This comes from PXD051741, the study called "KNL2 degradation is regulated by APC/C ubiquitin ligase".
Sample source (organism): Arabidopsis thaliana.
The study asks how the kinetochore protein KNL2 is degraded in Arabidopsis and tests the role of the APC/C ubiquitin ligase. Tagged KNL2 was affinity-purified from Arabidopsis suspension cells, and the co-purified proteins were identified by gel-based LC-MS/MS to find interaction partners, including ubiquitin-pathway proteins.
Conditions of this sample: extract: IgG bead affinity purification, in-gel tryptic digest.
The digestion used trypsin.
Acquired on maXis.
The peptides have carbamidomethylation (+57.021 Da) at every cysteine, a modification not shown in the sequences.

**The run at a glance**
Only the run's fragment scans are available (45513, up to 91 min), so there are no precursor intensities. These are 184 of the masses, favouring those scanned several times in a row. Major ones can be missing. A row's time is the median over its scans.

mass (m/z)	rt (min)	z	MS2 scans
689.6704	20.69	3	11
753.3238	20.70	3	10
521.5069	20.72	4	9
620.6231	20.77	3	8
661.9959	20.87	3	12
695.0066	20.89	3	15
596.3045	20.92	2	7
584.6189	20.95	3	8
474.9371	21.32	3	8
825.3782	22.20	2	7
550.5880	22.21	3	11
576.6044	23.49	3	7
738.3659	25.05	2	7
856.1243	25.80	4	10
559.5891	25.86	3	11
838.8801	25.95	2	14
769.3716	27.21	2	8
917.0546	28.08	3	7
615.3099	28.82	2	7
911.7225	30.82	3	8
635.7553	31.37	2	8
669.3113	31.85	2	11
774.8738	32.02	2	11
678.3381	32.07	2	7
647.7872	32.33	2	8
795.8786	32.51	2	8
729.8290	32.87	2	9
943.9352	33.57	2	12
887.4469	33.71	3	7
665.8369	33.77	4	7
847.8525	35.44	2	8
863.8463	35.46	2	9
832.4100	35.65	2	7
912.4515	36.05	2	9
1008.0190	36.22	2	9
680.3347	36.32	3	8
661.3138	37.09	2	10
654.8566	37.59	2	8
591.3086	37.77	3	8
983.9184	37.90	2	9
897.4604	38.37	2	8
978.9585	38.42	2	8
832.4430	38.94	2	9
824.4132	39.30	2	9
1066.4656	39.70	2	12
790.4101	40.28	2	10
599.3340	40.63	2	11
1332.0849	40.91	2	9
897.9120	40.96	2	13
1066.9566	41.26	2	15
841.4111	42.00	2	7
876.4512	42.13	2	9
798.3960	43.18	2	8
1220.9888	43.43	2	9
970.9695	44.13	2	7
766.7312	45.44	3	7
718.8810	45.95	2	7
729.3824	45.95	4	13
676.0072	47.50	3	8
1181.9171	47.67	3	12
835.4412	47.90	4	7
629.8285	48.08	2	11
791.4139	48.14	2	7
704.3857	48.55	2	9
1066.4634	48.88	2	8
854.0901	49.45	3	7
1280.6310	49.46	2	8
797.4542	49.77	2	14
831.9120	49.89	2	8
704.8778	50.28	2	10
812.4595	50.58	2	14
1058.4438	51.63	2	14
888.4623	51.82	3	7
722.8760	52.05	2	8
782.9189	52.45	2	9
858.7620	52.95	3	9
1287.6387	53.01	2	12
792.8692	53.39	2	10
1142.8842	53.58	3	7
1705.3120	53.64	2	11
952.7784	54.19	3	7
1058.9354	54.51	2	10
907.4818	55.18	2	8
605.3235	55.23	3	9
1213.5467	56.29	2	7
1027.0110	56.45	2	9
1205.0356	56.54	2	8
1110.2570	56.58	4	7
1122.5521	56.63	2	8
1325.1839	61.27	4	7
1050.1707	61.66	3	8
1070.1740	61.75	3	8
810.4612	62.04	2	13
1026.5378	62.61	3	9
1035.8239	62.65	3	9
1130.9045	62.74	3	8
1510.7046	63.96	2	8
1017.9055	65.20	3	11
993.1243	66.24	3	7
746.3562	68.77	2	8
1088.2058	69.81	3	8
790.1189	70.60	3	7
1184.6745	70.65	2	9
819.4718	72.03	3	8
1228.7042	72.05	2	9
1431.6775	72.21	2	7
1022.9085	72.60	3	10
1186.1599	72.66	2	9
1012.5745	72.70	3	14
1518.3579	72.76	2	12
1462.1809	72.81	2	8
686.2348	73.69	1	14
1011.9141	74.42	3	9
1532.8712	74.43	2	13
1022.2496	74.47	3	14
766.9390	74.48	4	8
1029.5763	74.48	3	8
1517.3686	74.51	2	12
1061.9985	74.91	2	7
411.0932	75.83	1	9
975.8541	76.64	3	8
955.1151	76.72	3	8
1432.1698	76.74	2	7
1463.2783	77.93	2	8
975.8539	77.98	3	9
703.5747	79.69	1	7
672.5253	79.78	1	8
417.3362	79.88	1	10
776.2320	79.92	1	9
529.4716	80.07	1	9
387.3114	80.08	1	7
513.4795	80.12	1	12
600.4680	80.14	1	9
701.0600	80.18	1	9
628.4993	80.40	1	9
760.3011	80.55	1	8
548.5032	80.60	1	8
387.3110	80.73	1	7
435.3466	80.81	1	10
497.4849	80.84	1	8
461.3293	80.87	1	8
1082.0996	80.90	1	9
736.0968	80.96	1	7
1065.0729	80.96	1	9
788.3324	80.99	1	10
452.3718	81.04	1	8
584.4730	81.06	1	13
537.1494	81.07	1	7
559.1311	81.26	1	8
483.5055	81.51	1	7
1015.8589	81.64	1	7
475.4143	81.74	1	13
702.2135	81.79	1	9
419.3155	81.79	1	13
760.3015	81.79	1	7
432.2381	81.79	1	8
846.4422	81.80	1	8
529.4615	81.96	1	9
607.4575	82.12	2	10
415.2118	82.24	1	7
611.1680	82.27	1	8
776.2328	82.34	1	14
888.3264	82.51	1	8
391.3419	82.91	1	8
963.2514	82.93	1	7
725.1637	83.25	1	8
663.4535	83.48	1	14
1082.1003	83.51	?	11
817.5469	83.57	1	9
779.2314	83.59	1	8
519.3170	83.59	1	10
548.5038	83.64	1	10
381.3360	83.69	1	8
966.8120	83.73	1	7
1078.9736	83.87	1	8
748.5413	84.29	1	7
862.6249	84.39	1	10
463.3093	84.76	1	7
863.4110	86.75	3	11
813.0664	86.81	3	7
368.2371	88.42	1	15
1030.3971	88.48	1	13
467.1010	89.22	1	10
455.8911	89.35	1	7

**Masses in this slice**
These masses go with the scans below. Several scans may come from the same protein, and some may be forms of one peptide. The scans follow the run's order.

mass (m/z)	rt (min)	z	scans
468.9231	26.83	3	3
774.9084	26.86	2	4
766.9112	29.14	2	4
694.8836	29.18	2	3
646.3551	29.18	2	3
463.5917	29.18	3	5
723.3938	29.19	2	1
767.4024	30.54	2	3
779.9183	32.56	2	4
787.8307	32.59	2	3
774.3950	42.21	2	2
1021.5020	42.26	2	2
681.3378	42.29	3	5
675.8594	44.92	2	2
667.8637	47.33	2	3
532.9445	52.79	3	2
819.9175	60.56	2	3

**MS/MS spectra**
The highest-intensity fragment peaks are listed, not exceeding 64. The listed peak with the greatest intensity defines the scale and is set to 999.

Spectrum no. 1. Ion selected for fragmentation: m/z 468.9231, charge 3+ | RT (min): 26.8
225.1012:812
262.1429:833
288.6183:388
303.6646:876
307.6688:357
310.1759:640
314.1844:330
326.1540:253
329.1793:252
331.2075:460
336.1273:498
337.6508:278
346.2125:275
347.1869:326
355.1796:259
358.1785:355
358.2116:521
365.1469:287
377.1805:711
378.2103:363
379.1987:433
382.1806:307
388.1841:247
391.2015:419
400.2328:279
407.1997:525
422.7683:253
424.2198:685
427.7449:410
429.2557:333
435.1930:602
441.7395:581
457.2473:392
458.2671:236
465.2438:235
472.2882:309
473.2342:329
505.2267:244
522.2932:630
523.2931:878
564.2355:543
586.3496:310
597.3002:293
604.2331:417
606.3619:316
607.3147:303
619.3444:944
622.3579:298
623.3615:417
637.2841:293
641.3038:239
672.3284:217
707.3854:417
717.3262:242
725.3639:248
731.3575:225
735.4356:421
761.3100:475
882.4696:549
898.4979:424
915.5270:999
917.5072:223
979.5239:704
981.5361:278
Fragment assignments: 262.14 b5++ | 310.18 y2+ | 329.18 AEK internal | 358.18 PM[Oxidation]I internal | 377.18 VNY internal | 407.20 y3-NH3+ | 424.22 y3+ | 441.74 b8++ | 457.25 PM[Oxidation]IV internal | 523.29 b5+ | 622.36 y5+ | 735.44 y6+ | 882.47 b8+ | 915.53 y8-CH4SO+ | 979.52 y8+ | 981.54 b9+
Candidate: PAEKPM[Oxidation]IVVNYK (confidence 98%)
Protein: Heat shock 70 kDa protein 3 (HSP70-3, O65719)

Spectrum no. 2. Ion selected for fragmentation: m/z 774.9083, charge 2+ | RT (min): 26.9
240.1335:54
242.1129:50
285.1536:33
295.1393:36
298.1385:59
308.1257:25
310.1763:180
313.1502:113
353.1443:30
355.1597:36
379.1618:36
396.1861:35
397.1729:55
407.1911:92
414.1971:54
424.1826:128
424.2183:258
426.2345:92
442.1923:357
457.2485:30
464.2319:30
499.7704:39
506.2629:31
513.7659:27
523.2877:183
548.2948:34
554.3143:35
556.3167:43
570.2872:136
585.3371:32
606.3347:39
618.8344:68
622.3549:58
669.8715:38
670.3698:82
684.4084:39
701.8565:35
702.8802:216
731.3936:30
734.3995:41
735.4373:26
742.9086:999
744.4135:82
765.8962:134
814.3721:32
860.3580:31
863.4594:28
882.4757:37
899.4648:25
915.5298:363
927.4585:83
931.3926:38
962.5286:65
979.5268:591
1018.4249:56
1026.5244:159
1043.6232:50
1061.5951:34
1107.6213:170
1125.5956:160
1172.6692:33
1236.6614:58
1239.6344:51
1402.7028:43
Against scan 1, this peptide measures about 144.05 Da heavier. The peaks in common include that scan's y2+, y3+, y5+, y6+ and y8+. Moved by the same mass, divided by the ion's charge: scan 1's b8+ to 1026.52 (b10+ here), b8++ to 513.77 (b10++ here), b9+ to 1125.60 (b11+ here).
Fragment assignments: 242.11 b3+ | 285.15 a4+ | 295.14 b4-H2O+ | 298.14 PAE internal | 310.18 y2+ | 313.15 b4+ | 355.16 GPAE internal | 407.19 y3-NH3+ | 414.20 a5+ | 424.18 b5-H2O+ | 424.22 y3+ | 426.23 PAEK internal | 442.19 b5+ | 457.25 PM[Oxidation]IV internal | 464.23 b9++ | 506.26 y4-NH3+ | 513.77 b10++ | 523.29 y4+ | 554.31 y9++ | 556.32 PM[Oxidation]IVV internal | 570.29 b6+ | 618.83 y10++ | 622.35 y5+ | 701.86 b13++ | 702.88 y12++ | 731.39 y13++ | 735.44 y6+ | 742.91 parent-CH4SO++ | 765.90 parent-H2O++ | 814.37 b8+ | 863.46 b9-CH4SO+ | 882.48 y7+ | 899.46 a9+ | 915.53 y8-CH4SO+ | 927.46 b9+ | 962.53 b10-CH4SO+ | 979.53 y8+ | 1026.52 b10+ | 1043.62 y9-CH4SO+ | 1061.60 b11-CH4SO+ | 1107.62 y9+ | 1125.60 b11+ | 1172.67 y10-CH4SO+ | 1236.66 y10+ | 1239.63 b12+ | 1402.70 b13+
Candidate: SGPAEKPM[Oxidation]IVVNYK (confidence 99%)
Protein: Heat shock 70 kDa protein 3 (HSP70-3, O65719)

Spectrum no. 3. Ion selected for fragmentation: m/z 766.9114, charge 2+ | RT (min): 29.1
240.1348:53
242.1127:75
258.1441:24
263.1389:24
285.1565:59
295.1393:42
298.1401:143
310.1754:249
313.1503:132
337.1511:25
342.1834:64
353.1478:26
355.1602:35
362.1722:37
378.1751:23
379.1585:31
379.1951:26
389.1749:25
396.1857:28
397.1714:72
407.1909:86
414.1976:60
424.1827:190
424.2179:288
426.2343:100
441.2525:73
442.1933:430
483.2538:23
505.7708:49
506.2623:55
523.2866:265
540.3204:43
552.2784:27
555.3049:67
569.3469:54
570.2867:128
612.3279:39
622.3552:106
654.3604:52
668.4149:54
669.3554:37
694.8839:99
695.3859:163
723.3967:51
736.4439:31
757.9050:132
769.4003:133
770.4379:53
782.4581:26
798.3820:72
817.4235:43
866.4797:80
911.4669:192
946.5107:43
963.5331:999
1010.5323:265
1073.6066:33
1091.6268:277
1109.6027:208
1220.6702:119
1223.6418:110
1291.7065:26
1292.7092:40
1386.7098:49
Relative to scan 2, the neutral mass is about 15.99 Da lighter. The peaks in common include that scan's b3+, b4+, b5+, b6+, y2+, y3+, y4+ and y5+. Moved by the same mass, divided by the ion's charge: that scan's b8+ to 798.38, b9+ to 911.47, b10+ to 1010.53, b10++ to 505.77, b11+ to 1109.60.
Fragment assignments: 240.13 EK-H2O internal | 242.11 b3+ | 258.14 EK internal | 285.16 a4+ | 295.14 b4-H2O+ | 298.14 PAE internal | 310.18 y2+ | 313.15 b4+ | 342.18 PMI internal | 355.16 GPAE internal | 407.19 y3-NH3+ | 414.20 a5+ | 424.18 b5-H2O+ | 424.22 y3+ | 426.23 PAEK internal | 441.25 PMIV internal | 442.19 b5+ | 505.77 b10++ | 506.26 y4-NH3+ | 523.29 y4+ | 540.32 PMIVV internal | 552.28 b6-H2O+ | 555.30 b11++ | 570.29 b6+ | 612.33 b12++ | 622.36 y5+ | 654.36 PMIVVN internal | 694.88 y12++ | 695.39 y12++ isotope | 723.40 y13++ | 757.91 parent-H2O++ | 798.38 b8+ | 866.48 y7+ | 911.47 b9+ | 946.51 y8-NH3+ | 963.53 y8+ | 1010.53 b10+ | 1091.63 y9+ | 1109.60 b11+ | 1220.67 y10+ | 1223.64 b12+ | 1291.71 y11+ | 1292.71 y11+ isotope | 1386.71 b13+
Candidate: SGPAEKPMIVVNYK (confidence 99%)
Protein: Heat shock 70 kDa protein 3 (HSP70-3, O65719)

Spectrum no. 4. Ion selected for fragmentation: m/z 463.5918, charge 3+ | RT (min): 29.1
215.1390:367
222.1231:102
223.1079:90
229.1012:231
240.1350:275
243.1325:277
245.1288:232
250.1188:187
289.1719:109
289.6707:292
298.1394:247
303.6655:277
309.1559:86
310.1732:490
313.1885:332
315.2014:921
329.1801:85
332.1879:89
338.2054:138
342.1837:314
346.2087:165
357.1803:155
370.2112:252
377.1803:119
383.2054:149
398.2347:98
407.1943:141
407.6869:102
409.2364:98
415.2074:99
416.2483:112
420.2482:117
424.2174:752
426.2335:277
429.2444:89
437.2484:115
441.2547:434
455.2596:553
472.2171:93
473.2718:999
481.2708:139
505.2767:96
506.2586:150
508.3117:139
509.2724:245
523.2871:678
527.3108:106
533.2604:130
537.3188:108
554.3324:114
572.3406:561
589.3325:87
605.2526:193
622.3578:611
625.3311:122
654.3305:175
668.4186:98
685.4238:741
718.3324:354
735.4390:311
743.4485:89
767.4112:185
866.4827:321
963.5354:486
Against scan 1, this peptide measures about 15.99 Da lighter. The peaks in common include that scan's b5+, y2+, y3+, y5+ and y6+. Moved by the same mass: scan 1's b8+ to 866.48, y8+ to 963.54.
Fragment assignments: 298.14 b3+ | 310.17 y2+ | 313.19 VVN internal | 329.18 AEK internal | 342.18 PMI internal | 377.18 VNY internal | 407.19 y3-NH3+ | 424.22 y3+ | 426.23 b4+ | 441.25 PMIV internal | 505.28 b5-H2O+ | 506.26 b5-NH3+ | 523.29 b5+ | 622.36 y5+ | 654.33 b6+ | 735.44 y6+ | 767.41 b7+ | 866.48 b8+ | 963.54 y8+
Candidate: PAEKPMIVVNYK (confidence 99%)
Protein: Heat shock 70 kDa protein 3 (HSP70-3, O65719)

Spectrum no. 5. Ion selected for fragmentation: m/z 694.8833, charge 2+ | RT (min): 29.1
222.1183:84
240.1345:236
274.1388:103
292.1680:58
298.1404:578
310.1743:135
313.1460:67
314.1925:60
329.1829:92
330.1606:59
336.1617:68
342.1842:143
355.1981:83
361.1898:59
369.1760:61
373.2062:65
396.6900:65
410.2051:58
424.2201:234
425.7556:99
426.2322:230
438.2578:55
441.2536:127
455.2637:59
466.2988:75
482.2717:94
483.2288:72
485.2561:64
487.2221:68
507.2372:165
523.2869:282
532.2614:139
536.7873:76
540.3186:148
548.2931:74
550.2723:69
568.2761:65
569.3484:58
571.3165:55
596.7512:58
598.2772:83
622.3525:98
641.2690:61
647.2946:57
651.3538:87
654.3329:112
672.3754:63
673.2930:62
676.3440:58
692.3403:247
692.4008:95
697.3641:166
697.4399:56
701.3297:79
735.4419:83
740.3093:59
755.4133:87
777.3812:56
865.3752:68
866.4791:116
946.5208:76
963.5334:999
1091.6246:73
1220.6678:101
Same neutral mass as scan 4, in a different charge state and at about the same time. Recurring here: scan 4's b5+, b6+, b8+, y2+, y3+, y5+, y6+ and y8+.
Fragment assignments: 292.17 y2-H2O+ | 298.14 b3+ | 310.17 y2+ | 329.18 AEK internal | 342.18 PMI internal | 355.20 EKP internal | 424.22 y3+ | 426.23 b4+ | 441.25 PMIV internal | 482.27 y8++ | 523.29 b5+ | 540.32 PMIVV internal | 622.35 y5+ | 654.33 b6+ | 735.44 y6+ | 866.48 b8+ | 946.52 y8-NH3+ | 963.53 y8+ | 1091.62 y9+ | 1220.67 y10+
Candidate: PAEKPMIVVNYK (confidence 99%)
Protein: Heat shock 70 kDa protein 3 (HSP70-3, O65719)

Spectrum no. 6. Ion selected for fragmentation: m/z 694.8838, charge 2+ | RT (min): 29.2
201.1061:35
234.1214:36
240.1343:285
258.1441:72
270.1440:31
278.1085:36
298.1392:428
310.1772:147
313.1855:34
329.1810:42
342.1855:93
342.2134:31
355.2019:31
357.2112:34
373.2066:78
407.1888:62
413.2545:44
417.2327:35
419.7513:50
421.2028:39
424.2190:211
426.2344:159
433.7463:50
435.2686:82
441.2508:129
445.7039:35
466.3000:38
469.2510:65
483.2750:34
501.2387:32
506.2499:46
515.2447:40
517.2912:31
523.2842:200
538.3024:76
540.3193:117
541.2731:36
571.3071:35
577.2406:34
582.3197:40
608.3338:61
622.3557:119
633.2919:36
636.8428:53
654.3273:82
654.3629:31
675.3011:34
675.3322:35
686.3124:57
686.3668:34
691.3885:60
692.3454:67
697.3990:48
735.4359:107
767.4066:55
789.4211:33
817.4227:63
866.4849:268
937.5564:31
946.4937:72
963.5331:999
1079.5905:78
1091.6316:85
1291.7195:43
The same neutral mass as scan 4, at another charge and at about the same time. Recurring here: that scan's b6+, b7+, b8+, y2+, y3+, y5+, y6+ and y8+.
Fragment assignments: 240.13 EK-H2O internal | 258.14 EK internal | 270.14 a3+ | 298.14 b3+ | 310.18 y2+ | 313.19 VVN internal | 329.18 AEK internal | 342.19 PMI internal | 407.19 y3-NH3+ | 424.22 y3+ | 426.23 b4+ | 433.75 b8++ | 441.25 PMIV internal | 483.28 b9++ | 523.28 b5+ | 540.32 PMIVV internal | 622.36 y5+ | 654.33 b6+ | 654.36 PMIVVN internal | 686.37 parent-NH3++ | 735.44 y6+ | 767.41 b7+ | 866.48 b8+ | 946.49 y8-NH3+ | 963.53 y8+ | 1079.59 b10+ | 1091.63 y9+ | 1291.72 y11+
Candidate: PAEKPMIVVNYK (confidence 99%)
Protein: Heat shock 70 kDa protein 3 (HSP70-3, O65719)

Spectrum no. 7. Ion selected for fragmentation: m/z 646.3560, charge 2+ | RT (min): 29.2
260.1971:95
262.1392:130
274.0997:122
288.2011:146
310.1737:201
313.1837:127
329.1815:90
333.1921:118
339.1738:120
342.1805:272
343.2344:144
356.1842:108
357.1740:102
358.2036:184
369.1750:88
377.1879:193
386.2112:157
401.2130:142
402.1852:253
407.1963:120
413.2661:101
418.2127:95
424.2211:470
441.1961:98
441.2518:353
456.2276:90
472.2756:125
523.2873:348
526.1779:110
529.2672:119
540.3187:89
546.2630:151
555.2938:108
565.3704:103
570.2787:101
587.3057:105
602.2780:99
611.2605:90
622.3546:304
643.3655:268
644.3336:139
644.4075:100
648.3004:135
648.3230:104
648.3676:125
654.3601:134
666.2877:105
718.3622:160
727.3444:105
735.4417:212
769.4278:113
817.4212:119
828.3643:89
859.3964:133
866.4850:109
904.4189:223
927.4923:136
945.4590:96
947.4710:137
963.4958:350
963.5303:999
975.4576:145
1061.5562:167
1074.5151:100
Relative to scan 5, the neutral mass is about 97.05 Da lighter. Recurring here: that scan's y2+, y3+, y5+, y6+ and y8+. Shifted by that mass: that scan's b4+ to 329.18 (b3+ here), b8+ to 769.43 (b7+ here).
Fragment assignments: 310.17 y2+ | 329.18 b3+ | 407.20 y3-NH3+ | 424.22 y3+ | 441.25 PMIV internal | 523.29 y4+ | 540.32 PMIVV internal | 622.35 y5+ | 654.36 PMIVVN internal | 735.44 y6+ | 769.43 b7+ | 866.49 y7+ | 963.53 y8+
Candidate: AEKPMIVVNYK (confidence 99%)
Protein: Heat shock 70 kDa protein 3 (HSP70-3, O65719)

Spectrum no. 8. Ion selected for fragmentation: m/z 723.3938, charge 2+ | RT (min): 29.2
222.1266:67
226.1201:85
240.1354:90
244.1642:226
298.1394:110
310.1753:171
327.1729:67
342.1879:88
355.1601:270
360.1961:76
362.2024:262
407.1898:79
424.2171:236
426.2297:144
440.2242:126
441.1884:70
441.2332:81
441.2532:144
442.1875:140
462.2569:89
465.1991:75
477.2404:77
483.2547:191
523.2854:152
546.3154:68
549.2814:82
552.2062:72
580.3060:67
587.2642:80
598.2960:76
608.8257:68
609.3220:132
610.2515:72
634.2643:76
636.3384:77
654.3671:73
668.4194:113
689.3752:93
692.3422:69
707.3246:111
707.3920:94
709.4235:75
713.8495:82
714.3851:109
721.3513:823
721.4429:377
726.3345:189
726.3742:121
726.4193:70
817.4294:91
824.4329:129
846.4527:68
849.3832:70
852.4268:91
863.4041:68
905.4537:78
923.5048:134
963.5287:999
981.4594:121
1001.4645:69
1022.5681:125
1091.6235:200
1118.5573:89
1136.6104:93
Compared with scan 4, the neutral mass is about 57.02 Da heavier. The peaks in common include scan 4's y2+, y3+ and y8+. Shifted by that mass: scan 4's b3+ to 355.16 (b4+ here), b4+ to 483.25 (b5+ here), b5+ to 580.31 (b6+ here), b7+ to 824.43 (b8+ here), b8+ to 923.50 (b9+ here).
Fragment assignments: 226.12 b3+ | 298.14 PAE internal | 310.18 y2+ | 355.16 b4+ | 407.19 y3-NH3+ | 424.22 y3+ | 441.25 PMIV internal | 462.26 b9++ | 483.25 b5+ | 523.29 y4+ | 546.32 y9++ | 580.31 b6+ | 654.37 PMIVVN internal | 714.39 parent-H2O++ | 824.43 b8+ | 923.50 b9+ | 963.53 y8+ | 1022.57 b10+ | 1091.62 y9+ | 1136.61 b11+
Candidate: GPAEKPMIVVNYK (confidence 99%)
Protein: Heat shock 70 kDa protein 3 (HSP70-3, O65719)

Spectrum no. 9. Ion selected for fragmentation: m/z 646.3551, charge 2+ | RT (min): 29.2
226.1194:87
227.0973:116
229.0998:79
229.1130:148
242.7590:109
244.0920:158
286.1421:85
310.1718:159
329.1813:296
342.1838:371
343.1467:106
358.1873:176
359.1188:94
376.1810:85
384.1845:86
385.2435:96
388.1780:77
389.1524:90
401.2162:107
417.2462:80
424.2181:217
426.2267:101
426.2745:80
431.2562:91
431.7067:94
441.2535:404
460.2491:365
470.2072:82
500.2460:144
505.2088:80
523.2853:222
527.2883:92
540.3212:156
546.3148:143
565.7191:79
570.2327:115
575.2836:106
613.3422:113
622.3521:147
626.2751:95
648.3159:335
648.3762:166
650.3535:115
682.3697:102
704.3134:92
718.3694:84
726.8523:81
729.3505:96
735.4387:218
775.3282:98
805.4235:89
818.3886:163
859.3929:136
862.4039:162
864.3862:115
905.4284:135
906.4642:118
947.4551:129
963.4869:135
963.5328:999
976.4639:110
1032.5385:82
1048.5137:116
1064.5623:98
The same precursor as scan 7 and at about the same time. Recurring here: that scan's b3+, y2+, y3+, y4+, y5+, y6+ and y8+.
Fragment assignments: 310.17 y2+ | 329.18 b3+ | 342.18 PMI internal | 424.22 y3+ | 426.23 b4+ | 441.25 PMIV internal | 523.29 y4+ | 540.32 PMIVV internal | 546.31 y9++ | 622.35 y5+ | 735.44 y6+ | 963.53 y8+
Candidate: AEKPMIVVNYK (confidence 99%)
Protein: Heat shock 70 kDa protein 3 (HSP70-3, O65719)

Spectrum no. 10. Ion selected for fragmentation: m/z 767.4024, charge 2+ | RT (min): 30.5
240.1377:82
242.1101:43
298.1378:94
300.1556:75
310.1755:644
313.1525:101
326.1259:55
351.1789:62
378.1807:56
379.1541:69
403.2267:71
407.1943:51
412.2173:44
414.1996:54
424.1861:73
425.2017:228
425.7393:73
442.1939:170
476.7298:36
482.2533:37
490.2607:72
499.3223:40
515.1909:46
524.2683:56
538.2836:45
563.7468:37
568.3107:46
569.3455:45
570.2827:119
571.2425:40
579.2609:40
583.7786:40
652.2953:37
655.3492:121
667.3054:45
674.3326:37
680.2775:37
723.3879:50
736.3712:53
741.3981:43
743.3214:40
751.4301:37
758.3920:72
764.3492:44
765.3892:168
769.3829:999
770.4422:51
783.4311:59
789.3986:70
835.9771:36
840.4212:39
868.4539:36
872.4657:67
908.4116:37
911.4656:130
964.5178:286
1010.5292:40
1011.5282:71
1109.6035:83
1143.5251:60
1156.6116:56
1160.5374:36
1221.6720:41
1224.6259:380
Relative to scan 3, the neutral mass is about 0.98 Da heavier. Shared peaks include that scan's b3+, b4+, b5+, b6+, b9+, b10+, b11+ and y2+. Shifted by that mass: that scan's b12+ to 1224.63, y3+ to 425.20, y4+ to 524.27, y8+ to 964.52, y10+ to 1221.67.
Fragment assignments: 242.11 b3+ | 298.14 PAE internal | 310.18 y2+ | 313.15 b4+ | 407.19 y3-H2O+ | 414.20 a5+ | 424.19 b5-H2O+ | 425.20 y3+ | 442.19 b5+ | 524.27 y4+ | 570.28 b6+ | 655.35 PMIVVN[Deamidated] internal | 758.39 parent-H2O++ | 911.47 b9+ | 964.52 y8+ | 1010.53 b10+ | 1109.60 b11+ | 1221.67 y10+ | 1224.63 b12+
Candidate: SGPAEKPMIVVN[Deamidated]YK (confidence 99%)
Protein: Heat shock 70 kDa protein 3 (HSP70-3, O65719)

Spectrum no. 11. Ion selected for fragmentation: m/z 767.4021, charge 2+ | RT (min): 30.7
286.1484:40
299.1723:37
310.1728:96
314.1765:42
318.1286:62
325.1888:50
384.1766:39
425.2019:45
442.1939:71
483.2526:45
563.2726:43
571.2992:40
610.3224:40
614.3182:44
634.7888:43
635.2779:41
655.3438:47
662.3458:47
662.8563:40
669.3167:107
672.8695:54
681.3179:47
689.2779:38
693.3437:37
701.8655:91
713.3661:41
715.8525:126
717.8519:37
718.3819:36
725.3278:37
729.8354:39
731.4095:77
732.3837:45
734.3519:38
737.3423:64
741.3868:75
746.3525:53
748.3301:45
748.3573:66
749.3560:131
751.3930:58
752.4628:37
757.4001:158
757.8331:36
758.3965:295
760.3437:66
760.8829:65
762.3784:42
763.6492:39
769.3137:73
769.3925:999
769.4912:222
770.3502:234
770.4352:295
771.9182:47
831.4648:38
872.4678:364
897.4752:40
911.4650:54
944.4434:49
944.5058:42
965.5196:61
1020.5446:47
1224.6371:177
The same neutral mass and time as scan 10, whose b5+, b9+, b12+, y2+ and y3+ recur. So this is probably the same peptide, although on its own this scan gives no match.
Fragment assignments: none
Candidate: no confident match

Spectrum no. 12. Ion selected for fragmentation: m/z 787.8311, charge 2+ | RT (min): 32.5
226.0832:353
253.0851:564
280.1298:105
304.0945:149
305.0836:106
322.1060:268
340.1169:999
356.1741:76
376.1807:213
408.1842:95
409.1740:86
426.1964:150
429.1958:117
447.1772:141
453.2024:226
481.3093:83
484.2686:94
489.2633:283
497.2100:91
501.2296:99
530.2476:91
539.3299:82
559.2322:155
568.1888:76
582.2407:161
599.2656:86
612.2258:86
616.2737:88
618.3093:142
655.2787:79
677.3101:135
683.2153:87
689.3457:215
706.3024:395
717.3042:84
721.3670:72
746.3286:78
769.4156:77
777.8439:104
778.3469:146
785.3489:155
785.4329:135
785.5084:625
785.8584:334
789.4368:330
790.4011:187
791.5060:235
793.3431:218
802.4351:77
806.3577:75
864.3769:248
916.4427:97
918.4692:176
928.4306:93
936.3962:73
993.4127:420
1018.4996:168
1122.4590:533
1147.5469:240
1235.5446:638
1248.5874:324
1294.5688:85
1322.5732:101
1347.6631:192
Fragment assignments: 253.09 y2+ | 322.11 y3-H2O+ | 340.12 y3+ | 453.20 y4+ | 497.21 b9++ | 559.23 b5+ | 582.24 y5+ | 706.30 b6+ | 793.34 b7+ | 864.38 b8+ | 993.41 b9+ | 1122.46 b10+ | 1235.54 b11+ | 1322.57 b12+
Candidate: GEDKEFSAEEISSM[Oxidation] (confidence 99%)
Protein: Heat shock 70 kDa protein 3 (HSP70-3, O65719)

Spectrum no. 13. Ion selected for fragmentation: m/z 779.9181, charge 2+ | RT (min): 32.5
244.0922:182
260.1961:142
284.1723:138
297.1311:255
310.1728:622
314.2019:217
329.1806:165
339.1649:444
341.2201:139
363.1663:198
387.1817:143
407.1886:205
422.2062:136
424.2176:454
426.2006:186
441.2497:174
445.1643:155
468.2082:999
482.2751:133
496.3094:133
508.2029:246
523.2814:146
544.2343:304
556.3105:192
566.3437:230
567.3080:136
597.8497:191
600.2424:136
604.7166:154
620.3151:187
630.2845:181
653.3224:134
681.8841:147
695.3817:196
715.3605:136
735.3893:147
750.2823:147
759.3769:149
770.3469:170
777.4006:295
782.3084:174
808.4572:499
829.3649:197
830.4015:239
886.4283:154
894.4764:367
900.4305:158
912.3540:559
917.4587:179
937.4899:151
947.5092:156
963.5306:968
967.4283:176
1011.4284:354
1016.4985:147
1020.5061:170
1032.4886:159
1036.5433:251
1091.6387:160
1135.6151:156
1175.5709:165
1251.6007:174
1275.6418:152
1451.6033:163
Against scan 3, the neutral mass is about 26.01 Da heavier. Shared peaks include that scan's y2+, y3+, y4+, y8+ and y9+. Moved by the same mass: that scan's b4+ to 339.16, b5+ to 468.21, b9+ to 937.49, b10+ to 1036.54, b11+ to 1135.62.
Fragment assignments: 310.17 y2+ | 329.18 AEK internal | 339.16 b4+ | 407.19 y3-NH3+ | 424.22 y3+ | 441.25 PMIV internal | 468.21 b5+ | 482.28 y8++ | 523.28 y4+ | 937.49 b9+ | 963.53 y8+ | 1036.54 b10+ | 1091.64 y9+ | 1135.62 b11+
Candidate: [Delta:H(2)C(2)]-SGPAEKPMIVVNYK (confidence 90%)
Protein: Heat shock 70 kDa protein 3 (HSP70-3, O65719)

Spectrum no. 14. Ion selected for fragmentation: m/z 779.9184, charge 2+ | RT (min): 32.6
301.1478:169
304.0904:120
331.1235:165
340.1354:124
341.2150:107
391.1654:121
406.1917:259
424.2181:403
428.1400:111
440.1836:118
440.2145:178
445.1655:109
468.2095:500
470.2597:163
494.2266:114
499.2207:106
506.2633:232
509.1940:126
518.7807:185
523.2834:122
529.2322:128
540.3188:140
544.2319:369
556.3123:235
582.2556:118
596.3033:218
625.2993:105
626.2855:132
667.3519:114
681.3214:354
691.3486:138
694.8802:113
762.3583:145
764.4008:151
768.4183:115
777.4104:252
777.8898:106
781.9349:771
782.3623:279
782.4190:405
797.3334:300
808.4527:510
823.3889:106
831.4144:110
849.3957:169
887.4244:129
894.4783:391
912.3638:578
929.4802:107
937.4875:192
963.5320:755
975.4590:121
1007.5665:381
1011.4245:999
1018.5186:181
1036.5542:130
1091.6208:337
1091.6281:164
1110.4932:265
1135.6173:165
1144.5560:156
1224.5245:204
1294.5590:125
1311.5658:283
Fragment assignments: 424.22 y3+ | 440.21 a5+ | 468.21 b5+ | 506.26 y4-NH3+ | 518.78 b10++ | 523.28 y4+ | 540.32 PMIVV internal | 596.30 b6+ | 694.88 y12++ | 937.49 b9+ | 963.53 y8+ | 1036.55 b10+ | 1091.63 y9+ | 1135.62 b11+
Candidate: [Delta:H(2)C(2)]-SGPAEKPMIVVNYK (confidence 25%)
Protein: Heat shock 70 kDa protein 3 (HSP70-3, O65719), if the peptide is right

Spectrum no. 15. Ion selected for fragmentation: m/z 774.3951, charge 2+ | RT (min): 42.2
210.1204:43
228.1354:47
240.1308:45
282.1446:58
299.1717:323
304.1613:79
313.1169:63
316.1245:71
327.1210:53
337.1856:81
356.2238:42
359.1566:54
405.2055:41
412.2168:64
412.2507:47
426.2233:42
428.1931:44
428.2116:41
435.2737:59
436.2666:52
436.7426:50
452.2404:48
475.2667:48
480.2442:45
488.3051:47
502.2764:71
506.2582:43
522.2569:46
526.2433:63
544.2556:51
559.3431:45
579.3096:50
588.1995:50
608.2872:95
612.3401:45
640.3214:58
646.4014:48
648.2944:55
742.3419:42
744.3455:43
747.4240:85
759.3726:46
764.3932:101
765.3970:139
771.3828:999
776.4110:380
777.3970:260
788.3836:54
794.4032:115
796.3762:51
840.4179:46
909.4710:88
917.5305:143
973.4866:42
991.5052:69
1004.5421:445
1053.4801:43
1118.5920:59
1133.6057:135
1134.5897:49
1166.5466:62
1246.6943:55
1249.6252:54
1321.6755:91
Fragment assignments: 210.12 b2-H2O+ | 228.14 b2+ | 282.14 b3-NH3+ | 299.17 b3+ | 480.24 y4+ | 526.24 b5-H2O+ | 544.26 b5+ | 579.31 y5+ | 765.40 parent-H2O++ | 794.40 y7+ | 1004.54 y9+ | 1118.59 y10+ | 1249.63 y11+
Candidate: QVAMNPINTVFDAK (confidence 99%)
Protein: Heat shock 70 kDa protein 3 (HSP70-3, O65719)

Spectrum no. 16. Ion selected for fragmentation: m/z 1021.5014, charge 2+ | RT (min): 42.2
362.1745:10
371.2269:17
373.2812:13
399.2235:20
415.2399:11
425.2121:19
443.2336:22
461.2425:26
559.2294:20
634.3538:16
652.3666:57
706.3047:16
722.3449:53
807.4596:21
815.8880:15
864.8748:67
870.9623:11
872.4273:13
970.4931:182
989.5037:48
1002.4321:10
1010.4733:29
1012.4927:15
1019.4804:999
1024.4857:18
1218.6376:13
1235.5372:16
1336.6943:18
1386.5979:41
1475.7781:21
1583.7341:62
Compared with scan 12, this peptide measures about 467.34 Da heavier. Shared peaks include scan 12's b5+, b6+ and b11+. Moved by the same mass: that scan's y3+ to 807.46 (y7+ here).
Fragment assignments: 373.28 y3+ | 559.23 b5+ | 706.30 b6+ | 807.46 y7+ | 870.96 y15++ | 989.50 parent-CH4SO++ | 1012.49 parent-H2O++ | 1235.54 b11+ | 1336.69 y12+
Candidate: GEDKEFSAEEISSM[Oxidation]ILIK (confidence 90%)
Protein: Heat shock 70 kDa protein 3 (HSP70-3, O65719)

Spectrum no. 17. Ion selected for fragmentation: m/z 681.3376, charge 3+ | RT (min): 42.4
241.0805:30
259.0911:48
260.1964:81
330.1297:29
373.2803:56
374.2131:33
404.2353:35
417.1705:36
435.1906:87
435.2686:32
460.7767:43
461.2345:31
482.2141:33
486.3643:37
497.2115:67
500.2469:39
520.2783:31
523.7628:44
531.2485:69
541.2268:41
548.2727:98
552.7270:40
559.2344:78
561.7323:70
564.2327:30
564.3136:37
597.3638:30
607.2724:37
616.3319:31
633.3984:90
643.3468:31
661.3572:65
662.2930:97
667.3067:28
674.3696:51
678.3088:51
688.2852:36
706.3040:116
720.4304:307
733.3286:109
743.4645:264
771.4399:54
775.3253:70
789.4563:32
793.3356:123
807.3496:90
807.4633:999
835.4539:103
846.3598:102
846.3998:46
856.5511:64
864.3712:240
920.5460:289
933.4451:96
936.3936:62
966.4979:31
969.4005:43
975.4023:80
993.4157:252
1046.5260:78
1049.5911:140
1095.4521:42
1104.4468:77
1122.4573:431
The same neutral mass as scan 16, in a different charge state and at about the same time. The peaks in common include that scan's b5+, b6+, y3+ and y7+.
Fragment assignments: 241.08 EE-H2O internal | 259.09 EE internal | 260.20 y2+ | 330.13 AEE internal | 373.28 y3+ | 374.21 M[Oxidation]IL internal | 404.24 y7++ | 435.19 ISSM[Oxidation] internal | 460.78 y8++ | 486.36 y4+ | 497.21 b9++ | 541.23 b5-H2O+ | 552.73 b10-H2O++ | 559.23 b5+ | 561.73 b10++ | 616.33 y11-H2O++ | 633.40 y5+ | 678.31 a6+ | 706.30 b6+ | 720.43 y6+ | 743.46 y7-CH4SO+ | 775.33 b7-H2O+ | 789.46 y7-H2O+ | 793.34 b7+ | 807.46 y7+ | 846.36 b8-H2O+ | 856.55 y8-CH4SO+ | 864.37 b8+ | 920.55 y8+ | 975.40 b9-H2O+ | 993.42 b9+ | 1049.59 y9+ | 1104.45 b10-H2O+ | 1122.46 b10+
Candidate: GEDKEFSAEEISSM[Oxidation]ILIK (confidence 99%)
Protein: Heat shock 70 kDa protein 3 (HSP70-3, O65719)

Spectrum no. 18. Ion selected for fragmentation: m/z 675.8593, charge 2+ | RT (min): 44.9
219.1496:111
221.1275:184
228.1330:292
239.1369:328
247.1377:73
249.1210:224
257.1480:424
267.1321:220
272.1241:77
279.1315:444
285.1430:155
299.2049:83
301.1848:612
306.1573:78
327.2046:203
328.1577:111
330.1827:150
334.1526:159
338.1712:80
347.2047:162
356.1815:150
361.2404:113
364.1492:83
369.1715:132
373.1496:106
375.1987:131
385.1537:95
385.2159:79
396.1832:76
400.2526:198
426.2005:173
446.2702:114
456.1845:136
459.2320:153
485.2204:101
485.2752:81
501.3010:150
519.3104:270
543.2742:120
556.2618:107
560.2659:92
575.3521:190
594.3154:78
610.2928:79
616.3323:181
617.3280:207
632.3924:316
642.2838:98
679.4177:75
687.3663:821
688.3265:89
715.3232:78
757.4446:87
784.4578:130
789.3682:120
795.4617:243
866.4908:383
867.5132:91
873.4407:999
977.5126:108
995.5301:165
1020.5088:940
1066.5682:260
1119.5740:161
Fragment assignments: 257.15 a2+ | 267.13 b2-H2O+ | 272.12 AEA internal | 285.14 b2+ | 338.17 b3-H2O+ | 356.18 b3+ | 361.24 y3+ | 364.15 EAY internal | 485.22 b4+ | 501.30 y5-H2O+ | 519.31 y5+ | 556.26 b5+ | 632.39 y6+ | 795.46 y7+ | 866.49 y8+ | 977.51 y9-H2O+ | 995.53 y9+ | 1066.57 y10+
Candidate: [Acetyl]-EIAEAYLGTTIK (confidence 85%)
Protein: Heat shock 70 kDa protein 3 (HSP70-3, O65719)

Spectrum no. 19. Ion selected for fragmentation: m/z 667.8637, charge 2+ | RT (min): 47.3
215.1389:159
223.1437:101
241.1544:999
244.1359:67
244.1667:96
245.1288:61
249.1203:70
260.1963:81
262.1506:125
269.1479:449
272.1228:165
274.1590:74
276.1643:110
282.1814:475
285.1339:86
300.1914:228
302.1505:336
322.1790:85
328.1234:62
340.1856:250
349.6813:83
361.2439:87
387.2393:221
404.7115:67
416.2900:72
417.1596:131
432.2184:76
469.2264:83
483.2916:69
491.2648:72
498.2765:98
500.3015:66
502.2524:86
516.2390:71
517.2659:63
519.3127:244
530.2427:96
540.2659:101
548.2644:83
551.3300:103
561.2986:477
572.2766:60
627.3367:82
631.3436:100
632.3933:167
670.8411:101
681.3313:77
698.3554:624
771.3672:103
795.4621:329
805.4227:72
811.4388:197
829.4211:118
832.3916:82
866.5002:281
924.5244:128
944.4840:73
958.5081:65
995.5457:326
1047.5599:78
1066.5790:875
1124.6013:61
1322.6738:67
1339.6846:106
Relative to scan 18, the neutral mass is about 15.99 Da lighter. Shared peaks include scan 18's y3+, y5+, y6+, y7+, y8+, y9+ and y10+. Shifted by that mass: scan 18's b2+ to 269.15, b3+ to 340.19, b4+ to 469.23, b5+ to 540.27.
Fragment assignments: 215.14 TI internal | 241.15 a2+ | 260.20 y2+ | 269.15 b2+ | 272.12 AEA internal | 322.18 b3-H2O+ | 340.19 b3+ | 361.24 y3+ | 469.23 b4+ | 498.28 y9++ | 519.31 y5+ | 540.27 b5+ | 632.39 y6+ | 795.46 y7+ | 866.50 y8+ | 995.55 y9+ | 1066.58 y10+
Candidate: [Delta:H(2)C(2)]-EIAEAYLGTTIK (confidence 90%)
Protein: Heat shock 70 kDa protein 3 (HSP70-3, O65719)

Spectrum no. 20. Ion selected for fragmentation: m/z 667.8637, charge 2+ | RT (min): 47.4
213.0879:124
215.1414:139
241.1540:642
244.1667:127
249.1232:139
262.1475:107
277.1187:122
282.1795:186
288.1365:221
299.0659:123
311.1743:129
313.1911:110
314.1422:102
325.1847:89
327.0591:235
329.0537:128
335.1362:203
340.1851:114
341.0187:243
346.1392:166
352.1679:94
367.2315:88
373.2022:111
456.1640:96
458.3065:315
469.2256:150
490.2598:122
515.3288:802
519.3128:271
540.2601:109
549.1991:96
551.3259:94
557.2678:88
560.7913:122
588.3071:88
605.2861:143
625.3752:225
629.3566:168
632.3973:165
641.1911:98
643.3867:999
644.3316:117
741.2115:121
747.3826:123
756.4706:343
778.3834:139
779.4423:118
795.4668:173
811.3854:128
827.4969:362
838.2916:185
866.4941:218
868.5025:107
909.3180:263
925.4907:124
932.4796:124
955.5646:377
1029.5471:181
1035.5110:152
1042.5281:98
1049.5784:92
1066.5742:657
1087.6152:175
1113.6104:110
The same precursor as scan 19 and at about the same time. The peaks in common include that scan's b3+, b4+, b5+, y5+, y6+, y7+, y8+ and y10+.
Fragment assignments: 241.15 a2+ | 340.19 b3+ | 469.23 b4+ | 519.31 y5+ | 540.26 b5+ | 632.40 y6+ | 795.47 y7+ | 866.49 y8+ | 1066.57 y10+
Candidate: [Delta:H(2)C(2)]-EIAEAYLGTTIK (confidence 90%)
Protein: Heat shock 70 kDa protein 3 (HSP70-3, O65719)

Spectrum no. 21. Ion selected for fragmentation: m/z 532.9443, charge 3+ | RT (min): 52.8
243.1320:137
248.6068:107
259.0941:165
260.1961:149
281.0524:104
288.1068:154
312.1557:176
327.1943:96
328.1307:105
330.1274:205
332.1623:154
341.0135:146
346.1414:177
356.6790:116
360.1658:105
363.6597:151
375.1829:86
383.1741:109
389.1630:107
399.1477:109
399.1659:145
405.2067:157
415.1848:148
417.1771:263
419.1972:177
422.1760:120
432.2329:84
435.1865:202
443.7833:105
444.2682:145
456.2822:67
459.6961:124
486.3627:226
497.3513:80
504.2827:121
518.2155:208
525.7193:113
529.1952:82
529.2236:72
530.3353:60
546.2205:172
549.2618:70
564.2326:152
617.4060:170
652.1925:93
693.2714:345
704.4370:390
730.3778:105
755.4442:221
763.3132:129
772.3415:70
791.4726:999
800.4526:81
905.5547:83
Fragment assignments: 243.13 EI internal | 259.09 EE internal | 260.20 y2+ | 330.13 AEE internal | 332.16 SMI internal | 346.14 b3-H2O+ | 417.18 b4-H2O+ | 419.20 ISSM internal | 435.19 b4+ | 444.27 y8-NH3++ | 486.36 y4+ | 546.22 b5-H2O+ | 564.23 b5+ | 617.41 y5+ | 693.27 b6+ | 704.44 y6+ | 791.47 y7+
Candidate: EFSAEEISSMILIK (confidence 99%)
Protein: Heat shock 70 kDa protein 3 (HSP70-3, O65719)

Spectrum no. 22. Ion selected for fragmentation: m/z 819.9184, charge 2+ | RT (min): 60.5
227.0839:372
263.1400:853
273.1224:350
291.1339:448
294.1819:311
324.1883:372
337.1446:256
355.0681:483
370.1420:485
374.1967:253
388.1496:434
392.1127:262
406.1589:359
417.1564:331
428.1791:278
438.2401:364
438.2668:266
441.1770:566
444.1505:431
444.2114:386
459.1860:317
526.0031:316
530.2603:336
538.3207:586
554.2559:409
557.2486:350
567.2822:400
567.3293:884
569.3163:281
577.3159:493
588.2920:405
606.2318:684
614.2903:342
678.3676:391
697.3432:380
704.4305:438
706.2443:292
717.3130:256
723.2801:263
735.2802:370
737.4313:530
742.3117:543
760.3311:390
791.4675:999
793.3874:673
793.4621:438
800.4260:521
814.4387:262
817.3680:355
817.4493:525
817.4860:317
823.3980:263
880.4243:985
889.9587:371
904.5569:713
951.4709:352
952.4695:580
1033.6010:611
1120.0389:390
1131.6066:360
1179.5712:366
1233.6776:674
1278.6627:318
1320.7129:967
Fragment assignments: 291.13 a2+ | 388.15 b3-H2O+ | 406.16 b3+ | 459.19 b4-H2O+ | 606.23 b5+ | 704.43 y6+ | 735.28 b6+ | 791.47 y7+ | 904.56 y8+ | 1033.60 y9+ | 1233.68 y11+ | 1320.71 y12+
Candidate: [Acetyl]-EFSAEEISSMILIK (confidence 40%)
Protein: Heat shock 70 kDa protein 3 (HSP70-3, O65719), if the peptide is right

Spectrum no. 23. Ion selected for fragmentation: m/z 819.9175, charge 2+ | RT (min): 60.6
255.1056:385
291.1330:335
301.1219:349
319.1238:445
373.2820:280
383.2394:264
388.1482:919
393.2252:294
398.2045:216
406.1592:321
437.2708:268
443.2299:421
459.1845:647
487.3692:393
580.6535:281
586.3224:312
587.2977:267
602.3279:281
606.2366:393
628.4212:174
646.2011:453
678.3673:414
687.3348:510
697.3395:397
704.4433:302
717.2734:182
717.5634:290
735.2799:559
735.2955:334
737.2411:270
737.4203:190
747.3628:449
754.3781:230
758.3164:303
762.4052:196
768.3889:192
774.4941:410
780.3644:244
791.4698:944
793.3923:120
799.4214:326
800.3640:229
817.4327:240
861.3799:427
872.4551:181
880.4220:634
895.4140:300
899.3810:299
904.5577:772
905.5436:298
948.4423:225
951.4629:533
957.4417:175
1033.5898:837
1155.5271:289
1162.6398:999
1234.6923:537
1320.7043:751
Compared with scan 21, the neutral mass is about 42.01 Da heavier. Recurring here: that scan's y6+ and y7+. Shifted by that mass: that scan's b5+ to 606.24, b6+ to 735.28.
Fragment assignments: 291.13 a2+ | 301.12 b2-H2O+ | 319.12 b2+ | 373.28 y3+ | 388.15 b3-H2O+ | 406.16 b3+ | 459.18 b4-H2O+ | 606.24 b5+ | 704.44 y6+ | 717.27 b6-H2O+ | 735.28 b6+ | 791.47 y7+ | 904.56 y8+ | 1033.59 y9+ | 1162.64 y10+ | 1320.70 y12+
Candidate: [Acetyl]-EFSAEEISSMILIK (confidence 90%)
Protein: Heat shock 70 kDa protein 3 (HSP70-3, O65719)

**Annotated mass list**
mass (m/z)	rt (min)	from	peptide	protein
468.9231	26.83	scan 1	PAEKPM[Oxidation]IVVNYK	HSP70-3
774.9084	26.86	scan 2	SGPAEKPM[Oxidation]IVVNYK	HSP70-3
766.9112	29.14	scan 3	SGPAEKPMIVVNYK	HSP70-3
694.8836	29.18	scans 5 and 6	PAEKPMIVVNYK	HSP70-3
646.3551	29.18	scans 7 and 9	AEKPMIVVNYK	HSP70-3
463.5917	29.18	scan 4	PAEKPMIVVNYK	HSP70-3
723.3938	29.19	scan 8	GPAEKPMIVVNYK	HSP70-3
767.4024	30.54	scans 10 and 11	SGPAEKPMIVVN[Deamidated]YK	HSP70-3
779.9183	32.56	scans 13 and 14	[Delta:H(2)C(2)]-SGPAEKPMIVVNYK	HSP70-3
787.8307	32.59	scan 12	GEDKEFSAEEISSM[Oxidation]	HSP70-3
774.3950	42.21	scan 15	QVAMNPINTVFDAK	HSP70-3
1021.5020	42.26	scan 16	GEDKEFSAEEISSM[Oxidation]ILIK	HSP70-3
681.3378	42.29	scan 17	GEDKEFSAEEISSM[Oxidation]ILIK	HSP70-3
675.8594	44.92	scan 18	[Acetyl]-EIAEAYLGTTIK	HSP70-3
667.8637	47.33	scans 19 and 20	[Delta:H(2)C(2)]-EIAEAYLGTTIK	HSP70-3
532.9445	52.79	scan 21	EFSAEEISSMILIK	HSP70-3
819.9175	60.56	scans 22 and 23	[Acetyl]-EFSAEEISSMILIK	HSP70-3

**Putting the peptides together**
- Scans 1, 2, 3, 4, 5, 6, 7, 8, 9, 10, 12, 13, 15, 16, 17, 18, 19, 20, 21 and 23: 9 peptides of Heat shock 70 kDa protein 3 (HSP70-3, O65719). These scans cover residues 61-74, 99-130 and 133-144 of its 649 residues. Scans 14 and 22 may belong here too.